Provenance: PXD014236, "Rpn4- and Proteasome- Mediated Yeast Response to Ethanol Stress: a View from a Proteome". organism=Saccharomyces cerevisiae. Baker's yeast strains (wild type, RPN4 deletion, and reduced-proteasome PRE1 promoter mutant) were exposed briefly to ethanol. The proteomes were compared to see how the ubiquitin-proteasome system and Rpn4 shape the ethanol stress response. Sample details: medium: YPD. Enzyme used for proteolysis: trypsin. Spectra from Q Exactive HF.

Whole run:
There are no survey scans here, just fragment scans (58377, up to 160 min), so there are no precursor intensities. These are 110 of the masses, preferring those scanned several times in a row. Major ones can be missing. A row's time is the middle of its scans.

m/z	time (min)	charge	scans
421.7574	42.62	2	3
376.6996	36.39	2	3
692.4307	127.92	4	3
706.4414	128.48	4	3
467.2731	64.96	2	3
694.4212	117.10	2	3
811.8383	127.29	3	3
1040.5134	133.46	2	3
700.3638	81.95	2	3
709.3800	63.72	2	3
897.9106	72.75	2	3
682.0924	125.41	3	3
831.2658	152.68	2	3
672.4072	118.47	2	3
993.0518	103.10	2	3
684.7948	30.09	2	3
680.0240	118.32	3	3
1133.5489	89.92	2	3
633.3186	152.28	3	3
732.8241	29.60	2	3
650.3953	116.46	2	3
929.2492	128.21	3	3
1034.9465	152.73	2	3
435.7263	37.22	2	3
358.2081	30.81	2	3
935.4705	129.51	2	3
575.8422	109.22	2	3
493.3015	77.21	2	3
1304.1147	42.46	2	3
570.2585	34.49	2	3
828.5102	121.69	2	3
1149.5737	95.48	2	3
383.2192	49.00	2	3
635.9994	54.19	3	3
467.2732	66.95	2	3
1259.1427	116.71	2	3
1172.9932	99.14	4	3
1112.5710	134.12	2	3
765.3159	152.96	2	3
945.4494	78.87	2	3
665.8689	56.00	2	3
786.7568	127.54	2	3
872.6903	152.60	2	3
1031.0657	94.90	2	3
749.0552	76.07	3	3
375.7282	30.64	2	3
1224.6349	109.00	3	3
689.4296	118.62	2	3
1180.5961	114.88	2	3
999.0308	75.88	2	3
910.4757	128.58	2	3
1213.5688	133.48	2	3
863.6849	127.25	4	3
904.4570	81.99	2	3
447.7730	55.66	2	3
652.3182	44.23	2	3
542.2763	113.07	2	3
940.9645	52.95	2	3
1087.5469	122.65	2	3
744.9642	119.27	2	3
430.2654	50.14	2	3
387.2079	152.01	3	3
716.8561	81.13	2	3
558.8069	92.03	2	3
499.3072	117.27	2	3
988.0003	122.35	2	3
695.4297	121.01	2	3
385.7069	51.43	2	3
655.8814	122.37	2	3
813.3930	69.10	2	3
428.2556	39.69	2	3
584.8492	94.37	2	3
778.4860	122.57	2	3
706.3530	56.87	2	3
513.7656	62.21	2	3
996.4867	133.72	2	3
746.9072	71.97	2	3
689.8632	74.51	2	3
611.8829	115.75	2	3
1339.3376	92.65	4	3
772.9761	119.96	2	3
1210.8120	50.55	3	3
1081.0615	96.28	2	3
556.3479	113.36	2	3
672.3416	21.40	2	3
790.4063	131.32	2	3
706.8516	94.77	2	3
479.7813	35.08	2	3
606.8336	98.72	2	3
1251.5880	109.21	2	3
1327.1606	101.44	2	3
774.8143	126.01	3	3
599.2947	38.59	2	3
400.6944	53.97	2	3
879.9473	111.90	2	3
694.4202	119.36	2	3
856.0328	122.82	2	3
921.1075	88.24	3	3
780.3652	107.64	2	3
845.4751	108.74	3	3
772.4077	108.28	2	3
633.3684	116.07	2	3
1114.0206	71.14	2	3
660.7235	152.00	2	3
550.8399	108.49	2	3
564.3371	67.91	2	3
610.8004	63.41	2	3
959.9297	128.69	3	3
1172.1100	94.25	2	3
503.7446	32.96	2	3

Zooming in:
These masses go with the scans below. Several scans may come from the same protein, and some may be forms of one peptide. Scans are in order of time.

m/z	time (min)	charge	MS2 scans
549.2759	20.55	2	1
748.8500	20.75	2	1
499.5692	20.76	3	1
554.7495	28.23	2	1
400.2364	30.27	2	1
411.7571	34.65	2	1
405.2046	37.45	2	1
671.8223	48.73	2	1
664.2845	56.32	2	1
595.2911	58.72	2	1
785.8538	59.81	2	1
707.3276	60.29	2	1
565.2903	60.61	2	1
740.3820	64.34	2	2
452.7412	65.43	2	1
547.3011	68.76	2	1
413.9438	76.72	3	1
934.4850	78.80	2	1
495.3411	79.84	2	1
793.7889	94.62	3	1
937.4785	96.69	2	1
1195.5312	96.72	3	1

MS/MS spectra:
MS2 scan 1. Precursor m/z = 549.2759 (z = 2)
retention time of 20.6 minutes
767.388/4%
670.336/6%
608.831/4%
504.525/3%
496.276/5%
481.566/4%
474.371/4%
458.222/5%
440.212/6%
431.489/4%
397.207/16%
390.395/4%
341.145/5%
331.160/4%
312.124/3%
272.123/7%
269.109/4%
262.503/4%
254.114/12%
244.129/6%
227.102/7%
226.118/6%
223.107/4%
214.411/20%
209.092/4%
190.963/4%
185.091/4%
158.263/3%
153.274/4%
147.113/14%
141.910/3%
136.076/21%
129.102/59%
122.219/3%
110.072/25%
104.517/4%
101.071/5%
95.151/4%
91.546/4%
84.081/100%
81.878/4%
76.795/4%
ID: KDSPSSVSYK
Estimated confidence: very strong
Labelled peaks:
84.081	immonium K-NH3
129.102	y1-H2O
136.076	immonium Y
147.113	y1
226.118	b2-H2O
227.102	b2-NH3
244.129	b2
254.114	internal SPS-H2O
272.123	internal SPS
331.160	b3
397.207	y3
458.222	internal PSSVS
496.276	y4
670.336	y6
767.388	y7

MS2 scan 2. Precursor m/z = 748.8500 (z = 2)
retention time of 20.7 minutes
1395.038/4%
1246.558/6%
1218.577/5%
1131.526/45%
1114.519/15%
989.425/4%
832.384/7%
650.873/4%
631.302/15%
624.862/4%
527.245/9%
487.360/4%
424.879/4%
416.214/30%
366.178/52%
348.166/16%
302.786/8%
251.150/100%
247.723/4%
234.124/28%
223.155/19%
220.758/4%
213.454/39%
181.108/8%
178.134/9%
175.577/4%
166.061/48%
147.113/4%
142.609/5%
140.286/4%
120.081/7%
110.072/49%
ID: IHDPTTSNSQGPDK
Estimated confidence: strong
Labelled peaks:
110.072	immonium H
147.113	y1
223.155	a2
251.150	b2
348.166	b3-H2O
366.178	b3
416.214	y4
527.245	y5-NH3
631.302	y6
832.384	y8
1131.526	y11
1246.558	y12

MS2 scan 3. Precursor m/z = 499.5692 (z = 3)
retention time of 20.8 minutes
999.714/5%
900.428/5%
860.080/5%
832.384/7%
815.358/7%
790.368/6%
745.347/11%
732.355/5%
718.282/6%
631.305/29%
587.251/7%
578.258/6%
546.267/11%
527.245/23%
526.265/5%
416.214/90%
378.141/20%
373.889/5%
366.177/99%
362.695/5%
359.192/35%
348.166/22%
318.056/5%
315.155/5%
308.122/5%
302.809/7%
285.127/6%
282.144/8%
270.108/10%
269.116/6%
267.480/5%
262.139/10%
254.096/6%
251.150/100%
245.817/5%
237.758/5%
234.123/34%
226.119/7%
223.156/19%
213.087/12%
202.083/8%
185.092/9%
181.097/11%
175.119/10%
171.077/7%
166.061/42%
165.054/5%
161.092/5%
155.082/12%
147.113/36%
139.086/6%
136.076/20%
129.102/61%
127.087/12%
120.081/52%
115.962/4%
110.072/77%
The same neutral mass as scan 2, at another charge and at about the same time. The peaks in common include scan 2's b2, b3, y1, y4, y6 and y8.
ID: IHDPTTSNSQGPDK
Estimated confidence: very strong
Labelled peaks:
110.072	immonium H
127.087	internal GP-CO
129.102	y1-H2O
147.113	y1
155.082	internal GP
185.092	internal DP-CO
202.083	internal SN
213.087	internal DP
223.156	a2
251.150	b2
262.139	y2
270.108	internal GPD
348.166	b3-H2O
359.192	y3
366.177	b3
416.214	y4
526.265	y5-H2O
527.245	y5-NH3
546.267	b5-H2O
631.305	y6
745.347	y7
815.358	y8-NH3
832.384	y8

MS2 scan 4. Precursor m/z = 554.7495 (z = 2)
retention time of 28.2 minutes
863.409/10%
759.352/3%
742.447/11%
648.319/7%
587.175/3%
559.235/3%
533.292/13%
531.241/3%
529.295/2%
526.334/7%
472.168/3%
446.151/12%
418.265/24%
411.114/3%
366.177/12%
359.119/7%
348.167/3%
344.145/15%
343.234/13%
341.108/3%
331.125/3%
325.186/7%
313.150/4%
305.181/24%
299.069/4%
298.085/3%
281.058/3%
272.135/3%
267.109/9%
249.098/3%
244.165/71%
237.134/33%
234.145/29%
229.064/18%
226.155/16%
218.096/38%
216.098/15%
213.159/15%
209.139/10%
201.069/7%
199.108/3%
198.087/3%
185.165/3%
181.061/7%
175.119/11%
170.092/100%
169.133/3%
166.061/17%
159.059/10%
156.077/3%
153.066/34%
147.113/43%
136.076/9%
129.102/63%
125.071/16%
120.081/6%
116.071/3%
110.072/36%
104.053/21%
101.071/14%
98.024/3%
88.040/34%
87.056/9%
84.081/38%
ID: NMSQDDLASK
Estimated confidence: very strong
Labelled peaks:
84.081	immonium K-NH3
87.056	a1
88.040	immonium D
101.071	immonium Q
104.053	immonium M
129.102	y1-H2O
147.113	y1
218.096	a2
229.064	b2-NH3
234.145	y2
305.181	y3
331.125	internal SQD
344.145	internal DDL
359.119	internal QDD
418.265	y4
446.151	internal SQDD
533.292	y5
648.319	y6
759.352	y7-NH3
863.409	y8

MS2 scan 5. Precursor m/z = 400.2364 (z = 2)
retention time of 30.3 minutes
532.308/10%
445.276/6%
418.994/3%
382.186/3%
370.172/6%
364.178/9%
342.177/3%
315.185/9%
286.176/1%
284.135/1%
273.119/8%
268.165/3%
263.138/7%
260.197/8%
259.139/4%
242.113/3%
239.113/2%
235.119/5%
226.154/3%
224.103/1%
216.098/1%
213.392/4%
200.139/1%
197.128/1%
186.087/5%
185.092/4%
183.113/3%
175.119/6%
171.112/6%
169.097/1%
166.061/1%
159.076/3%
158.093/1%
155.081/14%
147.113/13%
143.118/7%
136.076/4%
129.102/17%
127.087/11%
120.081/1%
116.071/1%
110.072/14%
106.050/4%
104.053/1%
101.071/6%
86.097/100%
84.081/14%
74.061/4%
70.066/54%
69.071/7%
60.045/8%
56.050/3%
ID: IGPSGQLK
Estimated confidence: strong
Labelled peaks:
60.045	immonium S
70.066	immonium P
84.081	immonium K-NH3
86.097	immonium L/I
101.071	immonium Q
127.087	internal GP-CO
129.102	y1-H2O
143.118	a2
147.113	y1
155.081	internal GP
158.093	internal GQ-CO
171.112	b2
185.092	internal PS
186.087	internal GQ
224.103	internal GPS-H2O
242.113	internal GPS
260.197	y2
268.165	b3
273.119	internal SGQ
315.185	y6++
370.172	internal PSGQ
445.276	y4
532.308	y5

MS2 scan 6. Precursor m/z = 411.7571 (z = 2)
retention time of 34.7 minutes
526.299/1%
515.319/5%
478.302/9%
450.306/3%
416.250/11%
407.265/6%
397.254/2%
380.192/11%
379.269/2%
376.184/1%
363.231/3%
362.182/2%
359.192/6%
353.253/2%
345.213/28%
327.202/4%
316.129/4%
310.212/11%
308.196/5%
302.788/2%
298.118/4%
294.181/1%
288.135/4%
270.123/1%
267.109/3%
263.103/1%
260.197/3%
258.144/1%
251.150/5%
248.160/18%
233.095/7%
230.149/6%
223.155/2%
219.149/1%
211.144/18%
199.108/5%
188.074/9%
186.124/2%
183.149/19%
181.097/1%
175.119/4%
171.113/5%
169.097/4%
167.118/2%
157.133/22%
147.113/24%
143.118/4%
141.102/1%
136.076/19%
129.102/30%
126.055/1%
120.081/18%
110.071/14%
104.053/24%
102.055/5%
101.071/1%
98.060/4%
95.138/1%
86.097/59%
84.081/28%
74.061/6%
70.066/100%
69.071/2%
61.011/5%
ID: PPLVAPTK
Estimated confidence: very strong
Labelled peaks:
70.066	immonium P
74.061	immonium T
84.081	immonium K-NH3
86.097	immonium L/I
129.102	y1-H2O
141.102	internal AP-CO
143.118	internal VA-CO
147.113	y1
167.118	a2
169.097	internal AP
171.113	internal VA
181.097	internal PT-H2O
183.149	internal PL-CO
199.108	internal PT
211.144	internal PL
230.149	y2-H2O
248.160	y2
308.196	b3
310.212	internal PLV
327.202	y3-H2O
345.213	y3
363.231	y7++
379.269	a4
407.265	b4
416.250	y4
450.306	a5
478.302	b5
515.319	y5

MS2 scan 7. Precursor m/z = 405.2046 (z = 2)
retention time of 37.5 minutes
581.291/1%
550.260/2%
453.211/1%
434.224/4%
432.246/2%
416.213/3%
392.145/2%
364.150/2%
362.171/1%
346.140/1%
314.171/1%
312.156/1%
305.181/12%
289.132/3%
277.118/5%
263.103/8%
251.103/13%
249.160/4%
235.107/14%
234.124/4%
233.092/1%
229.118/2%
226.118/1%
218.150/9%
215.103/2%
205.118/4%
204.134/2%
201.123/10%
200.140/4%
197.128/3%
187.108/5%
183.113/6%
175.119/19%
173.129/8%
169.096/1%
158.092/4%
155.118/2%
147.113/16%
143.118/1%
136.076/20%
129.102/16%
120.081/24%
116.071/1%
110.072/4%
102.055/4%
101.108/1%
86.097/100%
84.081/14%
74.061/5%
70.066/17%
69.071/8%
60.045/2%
ID: IDFESAK
Estimated confidence: strong
Labelled peaks:
60.045	immonium S
84.081	immonium K-NH3
86.097	immonium L/I
101.108	immonium K
102.055	immonium E
120.081	immonium F
129.102	y1-H2O
147.113	y1
200.140	y2-H2O
201.123	a2
218.150	y2
229.118	b2
235.107	internal DF-CO
263.103	internal DF
277.118	internal FE
305.181	y3
346.140	internal FES-H2O
364.150	internal FES
392.145	internal DFE
416.213	y4-H2O
434.224	y4
581.291	y5

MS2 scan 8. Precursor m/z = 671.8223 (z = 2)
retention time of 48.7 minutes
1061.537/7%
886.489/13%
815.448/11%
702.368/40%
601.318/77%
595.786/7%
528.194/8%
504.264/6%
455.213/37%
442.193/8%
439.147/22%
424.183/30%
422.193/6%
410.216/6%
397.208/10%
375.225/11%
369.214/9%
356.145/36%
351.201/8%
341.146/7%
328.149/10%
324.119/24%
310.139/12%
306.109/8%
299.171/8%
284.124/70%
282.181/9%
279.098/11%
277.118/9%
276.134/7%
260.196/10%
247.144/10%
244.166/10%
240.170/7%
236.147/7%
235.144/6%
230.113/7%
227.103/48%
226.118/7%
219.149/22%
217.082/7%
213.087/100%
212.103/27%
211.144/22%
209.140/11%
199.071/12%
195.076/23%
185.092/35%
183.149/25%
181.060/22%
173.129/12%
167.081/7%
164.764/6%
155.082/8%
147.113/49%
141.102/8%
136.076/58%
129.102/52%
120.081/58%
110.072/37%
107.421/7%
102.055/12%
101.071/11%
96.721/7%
ID: EDPDALTPEEVK
Estimated confidence: very strong
Labelled peaks:
102.055	a1
129.102	y1-H2O
147.113	y1
217.082	a2
284.124	internal PDA
310.139	internal TPE-H2O
324.119	b3-H2O
328.149	internal TPE
356.145	internal PEE
375.225	y3
397.208	internal PDAL
439.147	b4-H2O
455.213	internal PEEV
504.264	y4
528.194	b5
601.318	y5
702.368	y6
815.448	y7
886.489	y8

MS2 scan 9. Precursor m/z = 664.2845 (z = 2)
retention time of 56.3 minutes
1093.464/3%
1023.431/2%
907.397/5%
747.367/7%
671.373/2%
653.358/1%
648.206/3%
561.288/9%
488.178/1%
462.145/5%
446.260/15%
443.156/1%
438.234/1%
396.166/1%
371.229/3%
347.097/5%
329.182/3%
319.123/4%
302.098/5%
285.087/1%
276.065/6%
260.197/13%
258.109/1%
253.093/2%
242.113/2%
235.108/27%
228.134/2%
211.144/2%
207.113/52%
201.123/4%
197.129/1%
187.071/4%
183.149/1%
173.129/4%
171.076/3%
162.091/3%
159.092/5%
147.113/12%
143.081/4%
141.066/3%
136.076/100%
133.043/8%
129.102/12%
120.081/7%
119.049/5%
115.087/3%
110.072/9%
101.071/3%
ID: YAADC[Carbamidomethyl]WDGELK
Estimated confidence: very strong
Labelled peaks:
115.087	internal AA-CO
129.102	y1-H2O
133.043	immonium C(cam)
136.076	immonium Y
143.081	internal AA
147.113	y1
159.092	immonium W
187.071	internal AD
207.113	a2
235.108	b2
258.109	internal AAD
260.197	y2
276.065	internal DC[Carbamidomethyl]
302.098	internal DGE
371.229	y3-H2O
446.260	y4
462.145	internal DC[Carbamidomethyl]W
488.178	internal WDGE
561.288	y5
747.367	y6
907.397	y7
1093.464	y9

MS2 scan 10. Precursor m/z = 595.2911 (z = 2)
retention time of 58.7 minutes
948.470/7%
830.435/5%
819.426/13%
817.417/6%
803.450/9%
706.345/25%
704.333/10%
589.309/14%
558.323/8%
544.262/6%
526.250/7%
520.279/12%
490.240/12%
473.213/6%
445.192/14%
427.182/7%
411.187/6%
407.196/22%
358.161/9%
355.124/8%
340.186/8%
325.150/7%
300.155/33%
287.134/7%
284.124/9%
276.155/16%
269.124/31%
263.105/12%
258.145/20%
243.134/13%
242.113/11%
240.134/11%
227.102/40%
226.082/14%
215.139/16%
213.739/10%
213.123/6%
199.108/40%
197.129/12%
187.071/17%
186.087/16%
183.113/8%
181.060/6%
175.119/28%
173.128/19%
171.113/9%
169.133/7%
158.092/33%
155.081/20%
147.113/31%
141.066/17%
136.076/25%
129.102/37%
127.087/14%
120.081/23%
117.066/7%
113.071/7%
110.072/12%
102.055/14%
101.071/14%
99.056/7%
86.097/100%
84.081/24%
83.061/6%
ID: SGPELGELMEK
Estimated confidence: very strong
Labelled peaks:
84.081	immonium K-NH3
86.097	immonium L/I
102.055	immonium E
117.066	a2
129.102	y1-H2O
147.113	y1
242.113	b3
258.145	y2-H2O
276.155	y2
284.124	internal GPE
300.155	internal ELG
340.186	internal PEL
407.196	y3
520.279	y4
526.250	internal PELGE
706.345	y6
819.426	y7
948.470	y8

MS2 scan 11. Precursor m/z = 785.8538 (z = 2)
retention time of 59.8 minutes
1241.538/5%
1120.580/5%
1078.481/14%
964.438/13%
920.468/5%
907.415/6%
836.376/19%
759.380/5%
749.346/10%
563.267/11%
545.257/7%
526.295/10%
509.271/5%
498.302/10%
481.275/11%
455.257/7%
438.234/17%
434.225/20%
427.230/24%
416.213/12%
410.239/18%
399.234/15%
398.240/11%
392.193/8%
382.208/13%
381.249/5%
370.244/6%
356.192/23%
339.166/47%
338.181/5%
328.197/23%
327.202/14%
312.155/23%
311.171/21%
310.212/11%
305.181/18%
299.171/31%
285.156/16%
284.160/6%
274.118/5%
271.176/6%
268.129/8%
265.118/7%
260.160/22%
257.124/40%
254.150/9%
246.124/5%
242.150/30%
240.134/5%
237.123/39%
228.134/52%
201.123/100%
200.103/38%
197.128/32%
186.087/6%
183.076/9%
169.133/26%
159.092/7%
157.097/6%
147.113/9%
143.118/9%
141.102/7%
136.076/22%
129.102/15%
ID: DITYNGASWEEGTK
Estimated confidence: very strong
Labelled peaks:
129.102	y1-H2O
136.076	immonium Y
147.113	y1
159.092	immonium W
201.123	a2
305.181	y3
312.155	b3-H2O
416.213	y4-H2O
434.225	y4
545.257	y5-H2O
563.267	y5
749.346	y6
836.376	y7
907.415	y8
964.438	y9
1078.481	y10
1241.538	y11

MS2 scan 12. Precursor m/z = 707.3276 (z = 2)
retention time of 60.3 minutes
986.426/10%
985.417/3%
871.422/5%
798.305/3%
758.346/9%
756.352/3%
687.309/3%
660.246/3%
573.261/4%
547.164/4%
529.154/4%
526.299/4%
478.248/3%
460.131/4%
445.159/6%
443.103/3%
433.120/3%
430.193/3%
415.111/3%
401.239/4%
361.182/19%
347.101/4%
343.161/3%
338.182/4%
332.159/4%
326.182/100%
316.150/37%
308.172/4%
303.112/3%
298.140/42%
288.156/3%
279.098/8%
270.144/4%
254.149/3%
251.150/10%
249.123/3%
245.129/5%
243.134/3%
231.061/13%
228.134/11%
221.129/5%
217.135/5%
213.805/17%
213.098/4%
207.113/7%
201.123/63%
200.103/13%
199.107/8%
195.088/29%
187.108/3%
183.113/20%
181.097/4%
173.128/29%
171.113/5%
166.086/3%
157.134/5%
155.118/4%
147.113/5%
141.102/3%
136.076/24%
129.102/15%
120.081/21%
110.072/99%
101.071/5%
ID: ISDINDDDSIHGL
Estimated confidence: very strong
Labelled peaks:
110.072	immonium H
171.113	y2-H2O
173.128	a2
183.113	b2-H2O
195.088	internal HG
201.123	b2
228.134	internal IN
231.061	internal DD
251.150	internal IH
288.156	a3
298.140	b3-H2O
308.172	y3-H2O
316.150	b3
326.182	y3
338.182	internal SIH
343.161	internal DIN
430.193	internal SDIN
433.120	internal DDDS
460.131	internal NDDD
526.299	y5
756.352	y7
985.417	y9

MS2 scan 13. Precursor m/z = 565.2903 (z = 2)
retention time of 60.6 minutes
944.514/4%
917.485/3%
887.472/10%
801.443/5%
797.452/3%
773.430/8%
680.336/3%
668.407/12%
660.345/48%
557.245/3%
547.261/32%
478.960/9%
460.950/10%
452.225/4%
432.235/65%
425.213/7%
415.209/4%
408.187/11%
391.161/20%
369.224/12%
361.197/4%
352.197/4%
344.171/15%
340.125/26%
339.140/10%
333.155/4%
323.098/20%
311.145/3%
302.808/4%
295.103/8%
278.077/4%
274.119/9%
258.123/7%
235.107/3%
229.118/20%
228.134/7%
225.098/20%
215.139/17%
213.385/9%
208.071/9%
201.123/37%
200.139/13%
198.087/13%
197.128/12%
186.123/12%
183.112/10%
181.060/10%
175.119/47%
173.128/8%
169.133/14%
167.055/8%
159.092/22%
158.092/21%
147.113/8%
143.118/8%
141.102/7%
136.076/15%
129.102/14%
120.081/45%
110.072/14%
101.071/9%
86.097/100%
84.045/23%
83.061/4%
ID: QNNIIDAWR
Estimated confidence: very strong
Labelled peaks:
84.045	immonium Q-NH3
86.097	immonium L/I
101.071	a1
158.092	y1-NH3
159.092	immonium W
175.119	y1
200.139	internal NI-CO
201.123	internal ID-CO
225.098	b2-H2O
228.134	internal NI
229.118	internal ID
258.123	internal AW
339.140	b3-H2O
340.125	b3-NH3
344.171	y2-NH3
361.197	y2
415.209	y3-NH3
432.235	y3
452.225	b4-H2O
547.261	y4
660.345	y5
680.336	b6-H2O
773.430	y6
887.472	y7

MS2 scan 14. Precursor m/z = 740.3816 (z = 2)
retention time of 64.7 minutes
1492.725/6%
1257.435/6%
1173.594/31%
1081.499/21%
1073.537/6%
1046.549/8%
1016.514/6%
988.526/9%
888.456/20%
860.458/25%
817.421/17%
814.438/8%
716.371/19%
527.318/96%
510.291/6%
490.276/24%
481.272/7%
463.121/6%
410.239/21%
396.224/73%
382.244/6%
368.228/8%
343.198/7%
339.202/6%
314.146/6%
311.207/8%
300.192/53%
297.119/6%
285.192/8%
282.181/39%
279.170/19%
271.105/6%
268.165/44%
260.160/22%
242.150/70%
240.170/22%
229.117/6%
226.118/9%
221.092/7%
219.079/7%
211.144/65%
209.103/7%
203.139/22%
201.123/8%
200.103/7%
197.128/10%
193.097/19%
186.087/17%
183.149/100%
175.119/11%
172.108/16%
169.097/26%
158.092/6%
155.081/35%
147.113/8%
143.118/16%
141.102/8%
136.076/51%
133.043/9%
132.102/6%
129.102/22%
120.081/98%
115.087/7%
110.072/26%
ID: GYLRPETAQGQFL
Estimated confidence: very strong
Labelled peaks:
120.081	immonium F
132.102	y1
136.076	immonium Y
193.097	a2
221.092	b2
279.170	y2
314.146	internal QGQ
490.276	b4
716.371	b6
817.421	b7
860.458	a8
888.456	b8
988.526	a9
1016.514	b9
1073.537	b10

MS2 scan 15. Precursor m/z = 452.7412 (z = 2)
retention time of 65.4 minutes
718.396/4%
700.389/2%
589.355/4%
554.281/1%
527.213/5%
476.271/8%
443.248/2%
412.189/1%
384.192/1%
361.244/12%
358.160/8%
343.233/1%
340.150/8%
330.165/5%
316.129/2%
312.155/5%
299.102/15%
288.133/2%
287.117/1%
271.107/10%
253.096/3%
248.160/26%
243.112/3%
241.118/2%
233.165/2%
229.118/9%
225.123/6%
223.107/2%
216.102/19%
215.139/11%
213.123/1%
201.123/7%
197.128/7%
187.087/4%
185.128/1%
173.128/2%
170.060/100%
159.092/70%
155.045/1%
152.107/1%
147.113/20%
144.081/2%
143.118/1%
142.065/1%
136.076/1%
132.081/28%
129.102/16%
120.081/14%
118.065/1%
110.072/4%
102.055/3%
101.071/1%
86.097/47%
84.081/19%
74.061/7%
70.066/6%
ID: WEIDLTK
Estimated confidence: very strong
Labelled peaks:
74.061	immonium T
84.081	immonium K-NH3
86.097	immonium L/I
102.055	immonium E
129.102	y1-H2O
147.113	y1
159.092	immonium W
248.160	y2
288.133	a2
312.155	internal DLT-H2O
316.129	b2
330.165	internal DLT
340.150	internal EID-H2O
343.233	y3-H2O
358.160	internal EID
361.244	y3
443.248	internal IDLT
476.271	y4
589.355	y5
700.389	y6-H2O
718.396	y6

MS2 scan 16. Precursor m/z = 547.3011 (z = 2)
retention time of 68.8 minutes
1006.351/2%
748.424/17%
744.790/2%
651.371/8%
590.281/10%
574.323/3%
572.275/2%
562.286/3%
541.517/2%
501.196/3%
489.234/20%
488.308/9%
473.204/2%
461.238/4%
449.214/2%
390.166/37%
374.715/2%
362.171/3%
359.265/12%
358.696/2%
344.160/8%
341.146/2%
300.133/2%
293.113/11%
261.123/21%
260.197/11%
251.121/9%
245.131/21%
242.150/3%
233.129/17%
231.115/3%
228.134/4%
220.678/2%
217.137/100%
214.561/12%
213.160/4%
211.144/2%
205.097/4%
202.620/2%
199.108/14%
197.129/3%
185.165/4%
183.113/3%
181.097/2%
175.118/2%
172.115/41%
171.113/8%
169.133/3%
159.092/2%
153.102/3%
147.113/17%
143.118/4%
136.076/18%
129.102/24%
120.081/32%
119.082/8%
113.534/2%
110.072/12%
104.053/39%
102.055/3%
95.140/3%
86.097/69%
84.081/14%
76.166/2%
ID: MLTPYEVLK
Estimated confidence: very strong
Labelled peaks:
84.081	immonium K-NH3
86.097	immonium L/I
102.055	immonium E
104.053	immonium M
129.102	y1-H2O
136.076	immonium Y
147.113	y1
171.113	internal TP-CO
181.097	internal TP-H2O
185.165	internal VL-CO
199.108	internal TP
213.160	internal VL
217.137	a2
233.129	internal PY-CO
245.131	b2
260.197	y2
261.123	internal PY
293.113	internal YE
344.160	internal TPY-H2O
359.265	y3
362.171	internal TPY
374.715	y6++
390.166	internal PYE
488.308	y4
489.234	internal PYEV
651.371	y5
748.424	y6

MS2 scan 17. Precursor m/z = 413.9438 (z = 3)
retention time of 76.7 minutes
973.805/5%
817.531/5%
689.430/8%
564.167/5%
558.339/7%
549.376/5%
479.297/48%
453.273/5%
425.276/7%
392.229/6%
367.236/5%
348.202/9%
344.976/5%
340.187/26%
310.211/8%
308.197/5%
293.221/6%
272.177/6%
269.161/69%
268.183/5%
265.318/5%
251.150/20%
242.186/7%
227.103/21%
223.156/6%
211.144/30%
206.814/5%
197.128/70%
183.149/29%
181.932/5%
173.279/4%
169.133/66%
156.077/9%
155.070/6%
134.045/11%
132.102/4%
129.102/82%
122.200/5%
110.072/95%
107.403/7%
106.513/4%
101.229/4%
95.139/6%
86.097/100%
ID: LPVIKPLPLHL
Estimated confidence: very strong
Labelled peaks:
86.097	immonium L/I
110.072	immonium H
132.102	y1
169.133	internal PV-CO
183.149	a2
197.128	internal PV
211.144	b2
242.186	internal IK
251.150	y2-H2O
269.161	y2
308.197	internal PLP
310.211	b3
348.202	internal PLH
479.297	y4
558.339	internal PLPLH
689.430	y6
817.531	y7

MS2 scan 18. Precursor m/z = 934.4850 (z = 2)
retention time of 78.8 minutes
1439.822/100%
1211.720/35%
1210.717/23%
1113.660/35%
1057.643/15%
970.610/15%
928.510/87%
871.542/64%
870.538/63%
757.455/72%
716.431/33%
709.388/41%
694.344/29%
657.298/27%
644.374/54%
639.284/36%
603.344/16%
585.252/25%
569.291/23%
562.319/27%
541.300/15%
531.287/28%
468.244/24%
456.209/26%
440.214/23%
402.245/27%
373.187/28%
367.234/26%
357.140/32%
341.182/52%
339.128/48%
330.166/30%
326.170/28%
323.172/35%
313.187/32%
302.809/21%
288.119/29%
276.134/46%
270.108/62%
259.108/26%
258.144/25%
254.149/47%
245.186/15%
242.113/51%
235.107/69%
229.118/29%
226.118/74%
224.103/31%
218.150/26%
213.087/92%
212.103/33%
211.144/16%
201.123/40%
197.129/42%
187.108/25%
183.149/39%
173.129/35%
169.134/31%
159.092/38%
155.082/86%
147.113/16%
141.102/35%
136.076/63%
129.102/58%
ID: LPDGSVEELPDLNTGIAK
Estimated confidence: strong
Labelled peaks:
129.102	y1-H2O
147.113	y1
183.149	a2
201.123	y2-NH3
211.144	b2
218.150	y2
326.170	b3
541.300	a6
569.291	b6
603.344	y6
716.431	y7
928.510	y9

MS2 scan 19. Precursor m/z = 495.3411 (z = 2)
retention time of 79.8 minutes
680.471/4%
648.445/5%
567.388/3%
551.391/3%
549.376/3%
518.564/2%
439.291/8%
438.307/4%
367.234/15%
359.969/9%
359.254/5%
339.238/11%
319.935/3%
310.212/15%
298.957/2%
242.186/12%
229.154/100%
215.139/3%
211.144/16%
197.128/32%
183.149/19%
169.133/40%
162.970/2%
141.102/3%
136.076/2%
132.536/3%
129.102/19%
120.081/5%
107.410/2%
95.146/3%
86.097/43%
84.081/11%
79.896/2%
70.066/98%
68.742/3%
Against scan 17, this peptide measures about 250.14 Da lighter. The peaks in common include scan 17's b2 and b3. Moved by the same mass: scan 17's y4 to 229.154 (y2 here), y6 to 439.291 (y4 here), y7 to 567.388 (y5 here).
ID: LPVIKPLPL
Estimated confidence: very strong
Labelled peaks:
70.066	immonium P
84.081	immonium K-NH3
86.097	immonium L/I
169.133	internal PV-CO
183.149	a2
197.128	internal PV
211.144	b2
229.154	y2
242.186	internal IK
310.212	b3
339.238	internal IKP
438.307	internal PVIK
439.291	y4
551.391	b5
567.388	y5
648.445	b6
680.471	y6

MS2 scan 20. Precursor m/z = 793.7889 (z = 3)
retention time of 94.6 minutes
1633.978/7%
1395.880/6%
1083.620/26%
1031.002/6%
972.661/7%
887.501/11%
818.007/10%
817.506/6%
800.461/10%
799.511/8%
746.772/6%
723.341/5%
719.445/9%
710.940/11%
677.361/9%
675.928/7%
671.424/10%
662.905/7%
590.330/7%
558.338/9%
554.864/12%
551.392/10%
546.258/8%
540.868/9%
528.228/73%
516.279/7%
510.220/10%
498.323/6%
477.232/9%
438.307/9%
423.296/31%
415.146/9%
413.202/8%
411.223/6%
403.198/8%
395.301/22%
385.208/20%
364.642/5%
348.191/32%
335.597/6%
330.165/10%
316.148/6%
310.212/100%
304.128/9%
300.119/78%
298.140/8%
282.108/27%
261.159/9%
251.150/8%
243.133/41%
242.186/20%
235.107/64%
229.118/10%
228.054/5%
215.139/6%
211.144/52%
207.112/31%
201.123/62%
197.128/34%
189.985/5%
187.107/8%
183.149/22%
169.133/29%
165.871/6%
Against scan 19, the neutral mass is about 1389.68 Da heavier. Shared peaks include scan 19's b2, b3 and b5.
ID: LPVIKPLPLHLESPVPSDIDIS
Estimated confidence: strong
Labelled peaks:
183.149	a2
201.123	y2-H2O
211.144	b2
282.108	internal PSD-H2O
300.119	internal PSD
310.212	b3
316.148	y3-H2O
330.165	internal LES
395.301	a4
413.202	internal ESPV
423.296	b4
438.307	internal PVIK
528.228	internal PSDID
551.392	b5
554.864	b10++
558.338	internal PLPLH
590.330	internal PLHLE
671.424	internal PLPLHL
675.928	b12++
677.361	internal PLHLES
719.445	b13++
817.506	b15++
818.007	b15++ 13C

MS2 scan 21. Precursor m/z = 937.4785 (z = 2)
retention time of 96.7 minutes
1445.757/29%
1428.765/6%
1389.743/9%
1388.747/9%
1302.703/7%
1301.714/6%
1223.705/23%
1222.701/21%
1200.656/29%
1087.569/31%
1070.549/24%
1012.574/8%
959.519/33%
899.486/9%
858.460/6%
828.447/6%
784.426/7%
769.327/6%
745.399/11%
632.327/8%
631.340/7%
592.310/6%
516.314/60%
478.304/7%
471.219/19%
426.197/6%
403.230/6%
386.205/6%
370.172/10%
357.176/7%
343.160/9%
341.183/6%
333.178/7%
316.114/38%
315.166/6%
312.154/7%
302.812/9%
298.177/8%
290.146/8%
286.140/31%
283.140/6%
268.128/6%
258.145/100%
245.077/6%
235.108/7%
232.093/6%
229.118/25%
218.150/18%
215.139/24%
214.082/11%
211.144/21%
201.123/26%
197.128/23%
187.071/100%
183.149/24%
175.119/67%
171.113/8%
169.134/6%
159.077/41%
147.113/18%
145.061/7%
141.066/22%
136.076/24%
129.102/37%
ID: GEEIGSTIQTLNDLIDR
Estimated confidence: very strong
Labelled peaks:
145.061	internal GS
159.077	a2
171.113	internal IG
175.119	y1
187.071	b2
197.128	internal TI-H2O
201.123	internal DL-CO
215.139	internal TI
229.118	internal DL
258.145	internal IGS
290.146	y2
316.114	b3
343.160	internal LND
386.205	y3-NH3
403.230	y3
516.314	y4
631.340	y5
858.460	y7
959.519	y8
1070.549	y9-NH3
1087.569	y9
1200.656	y10
1301.714	y11
1388.747	y12
1389.743	y12 13C
1445.757	y13

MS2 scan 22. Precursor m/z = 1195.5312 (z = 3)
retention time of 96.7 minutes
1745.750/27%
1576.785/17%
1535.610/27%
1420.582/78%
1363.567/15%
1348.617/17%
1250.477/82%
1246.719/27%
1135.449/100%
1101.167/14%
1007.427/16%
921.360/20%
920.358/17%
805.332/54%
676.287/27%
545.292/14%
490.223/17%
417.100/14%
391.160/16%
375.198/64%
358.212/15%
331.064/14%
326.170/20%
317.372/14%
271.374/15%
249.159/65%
ID: YLEENDKDLLDFAGTNPLDGIDSQDEGEDAER via the M+1 peak
Estimated confidence: strong
Labelled peaks:
249.159	a2
326.170	internal PLD
375.198	y3
391.160	internal DFAG
490.223	y4
676.287	y6
805.332	y7
920.358	y8
921.360	y8 13C
1007.427	b8
1135.449	y10
1250.477	y11
1348.617	b11
1363.567	y12
1420.582	y13
1535.610	y14
1745.750	y16

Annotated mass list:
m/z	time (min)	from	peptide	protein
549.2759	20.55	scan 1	KDSPSSVSYK	MXR1
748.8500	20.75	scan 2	IHDPTTSNSQGPDK	MXR1
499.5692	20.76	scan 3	IHDPTTSNSQGPDK	MXR1
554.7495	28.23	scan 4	NMSQDDLASK	GRS1
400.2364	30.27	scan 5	IGPSGQLK	GRS1
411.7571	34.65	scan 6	PPLVAPTK	GRS1
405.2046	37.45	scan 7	IDFESAK	GRS1
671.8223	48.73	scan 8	EDPDALTPEEVK	MIS1
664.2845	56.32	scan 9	YAADC[Carbamidomethyl]WDGELK	GRS1
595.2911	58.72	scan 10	SGPELGELMEK	GRS1
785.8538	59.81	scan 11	DITYNGASWEEGTK	GRS1
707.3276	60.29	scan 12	ISDINDDDSIHGL	MIS1
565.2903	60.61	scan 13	QNNIIDAWR	GRS1
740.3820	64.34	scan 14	GYLRPETAQGQFL	GRS1
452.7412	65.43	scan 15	WEIDLTK	GRS1
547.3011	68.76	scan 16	MLTPYEVLK	GRS1
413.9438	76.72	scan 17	LPVIKPLPLHL	MIS1
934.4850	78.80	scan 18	LPDGSVEELPDLNTGIAK	TCB1
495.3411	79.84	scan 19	LPVIKPLPL	MIS1
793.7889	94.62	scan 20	LPVIKPLPLHLESPVPSDIDIS	MIS1
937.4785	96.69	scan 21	GEEIGSTIQTLNDLIDR	TCB1
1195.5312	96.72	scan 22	YLEENDKDLLDFAGTNPLDGIDSQDEGEDAER via the M+1 peak	NOC2

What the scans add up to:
- Scans 1, 2 and 3: 2 peptides of Peptide methionine sulfoxide reductase (MXR1, P40029). These scans cover residues 56-65 and 99-112 of its 184 residues.
- Scans 4, 5, 6, 7, 9, 10, 11, 13, 14, 15 and 16: 11 peptides of Glycine--tRNA ligase 1, mitochondrial (GRS1, P38088). These scans cover residues 77-85, 101-109, 202-212, 238-258, 393-403, 448-454, 474-483, 563-570, 627-633 and 661-674 of its 690 residues.
- Scans 8, 12, 17, 19 and 20: 5 peptides of C-1-tetrahydrofolate synthase, mitochondrial (MIS1, P09440). These scans cover residues 116-128, 330-351 and 534-545 of its 975 residues.
- Scans 18 and 21: 2 peptides of Tricalbin-1 (TCB1, Q12466). These scans cover residues 515-532 and 600-616 of its 1186 residues.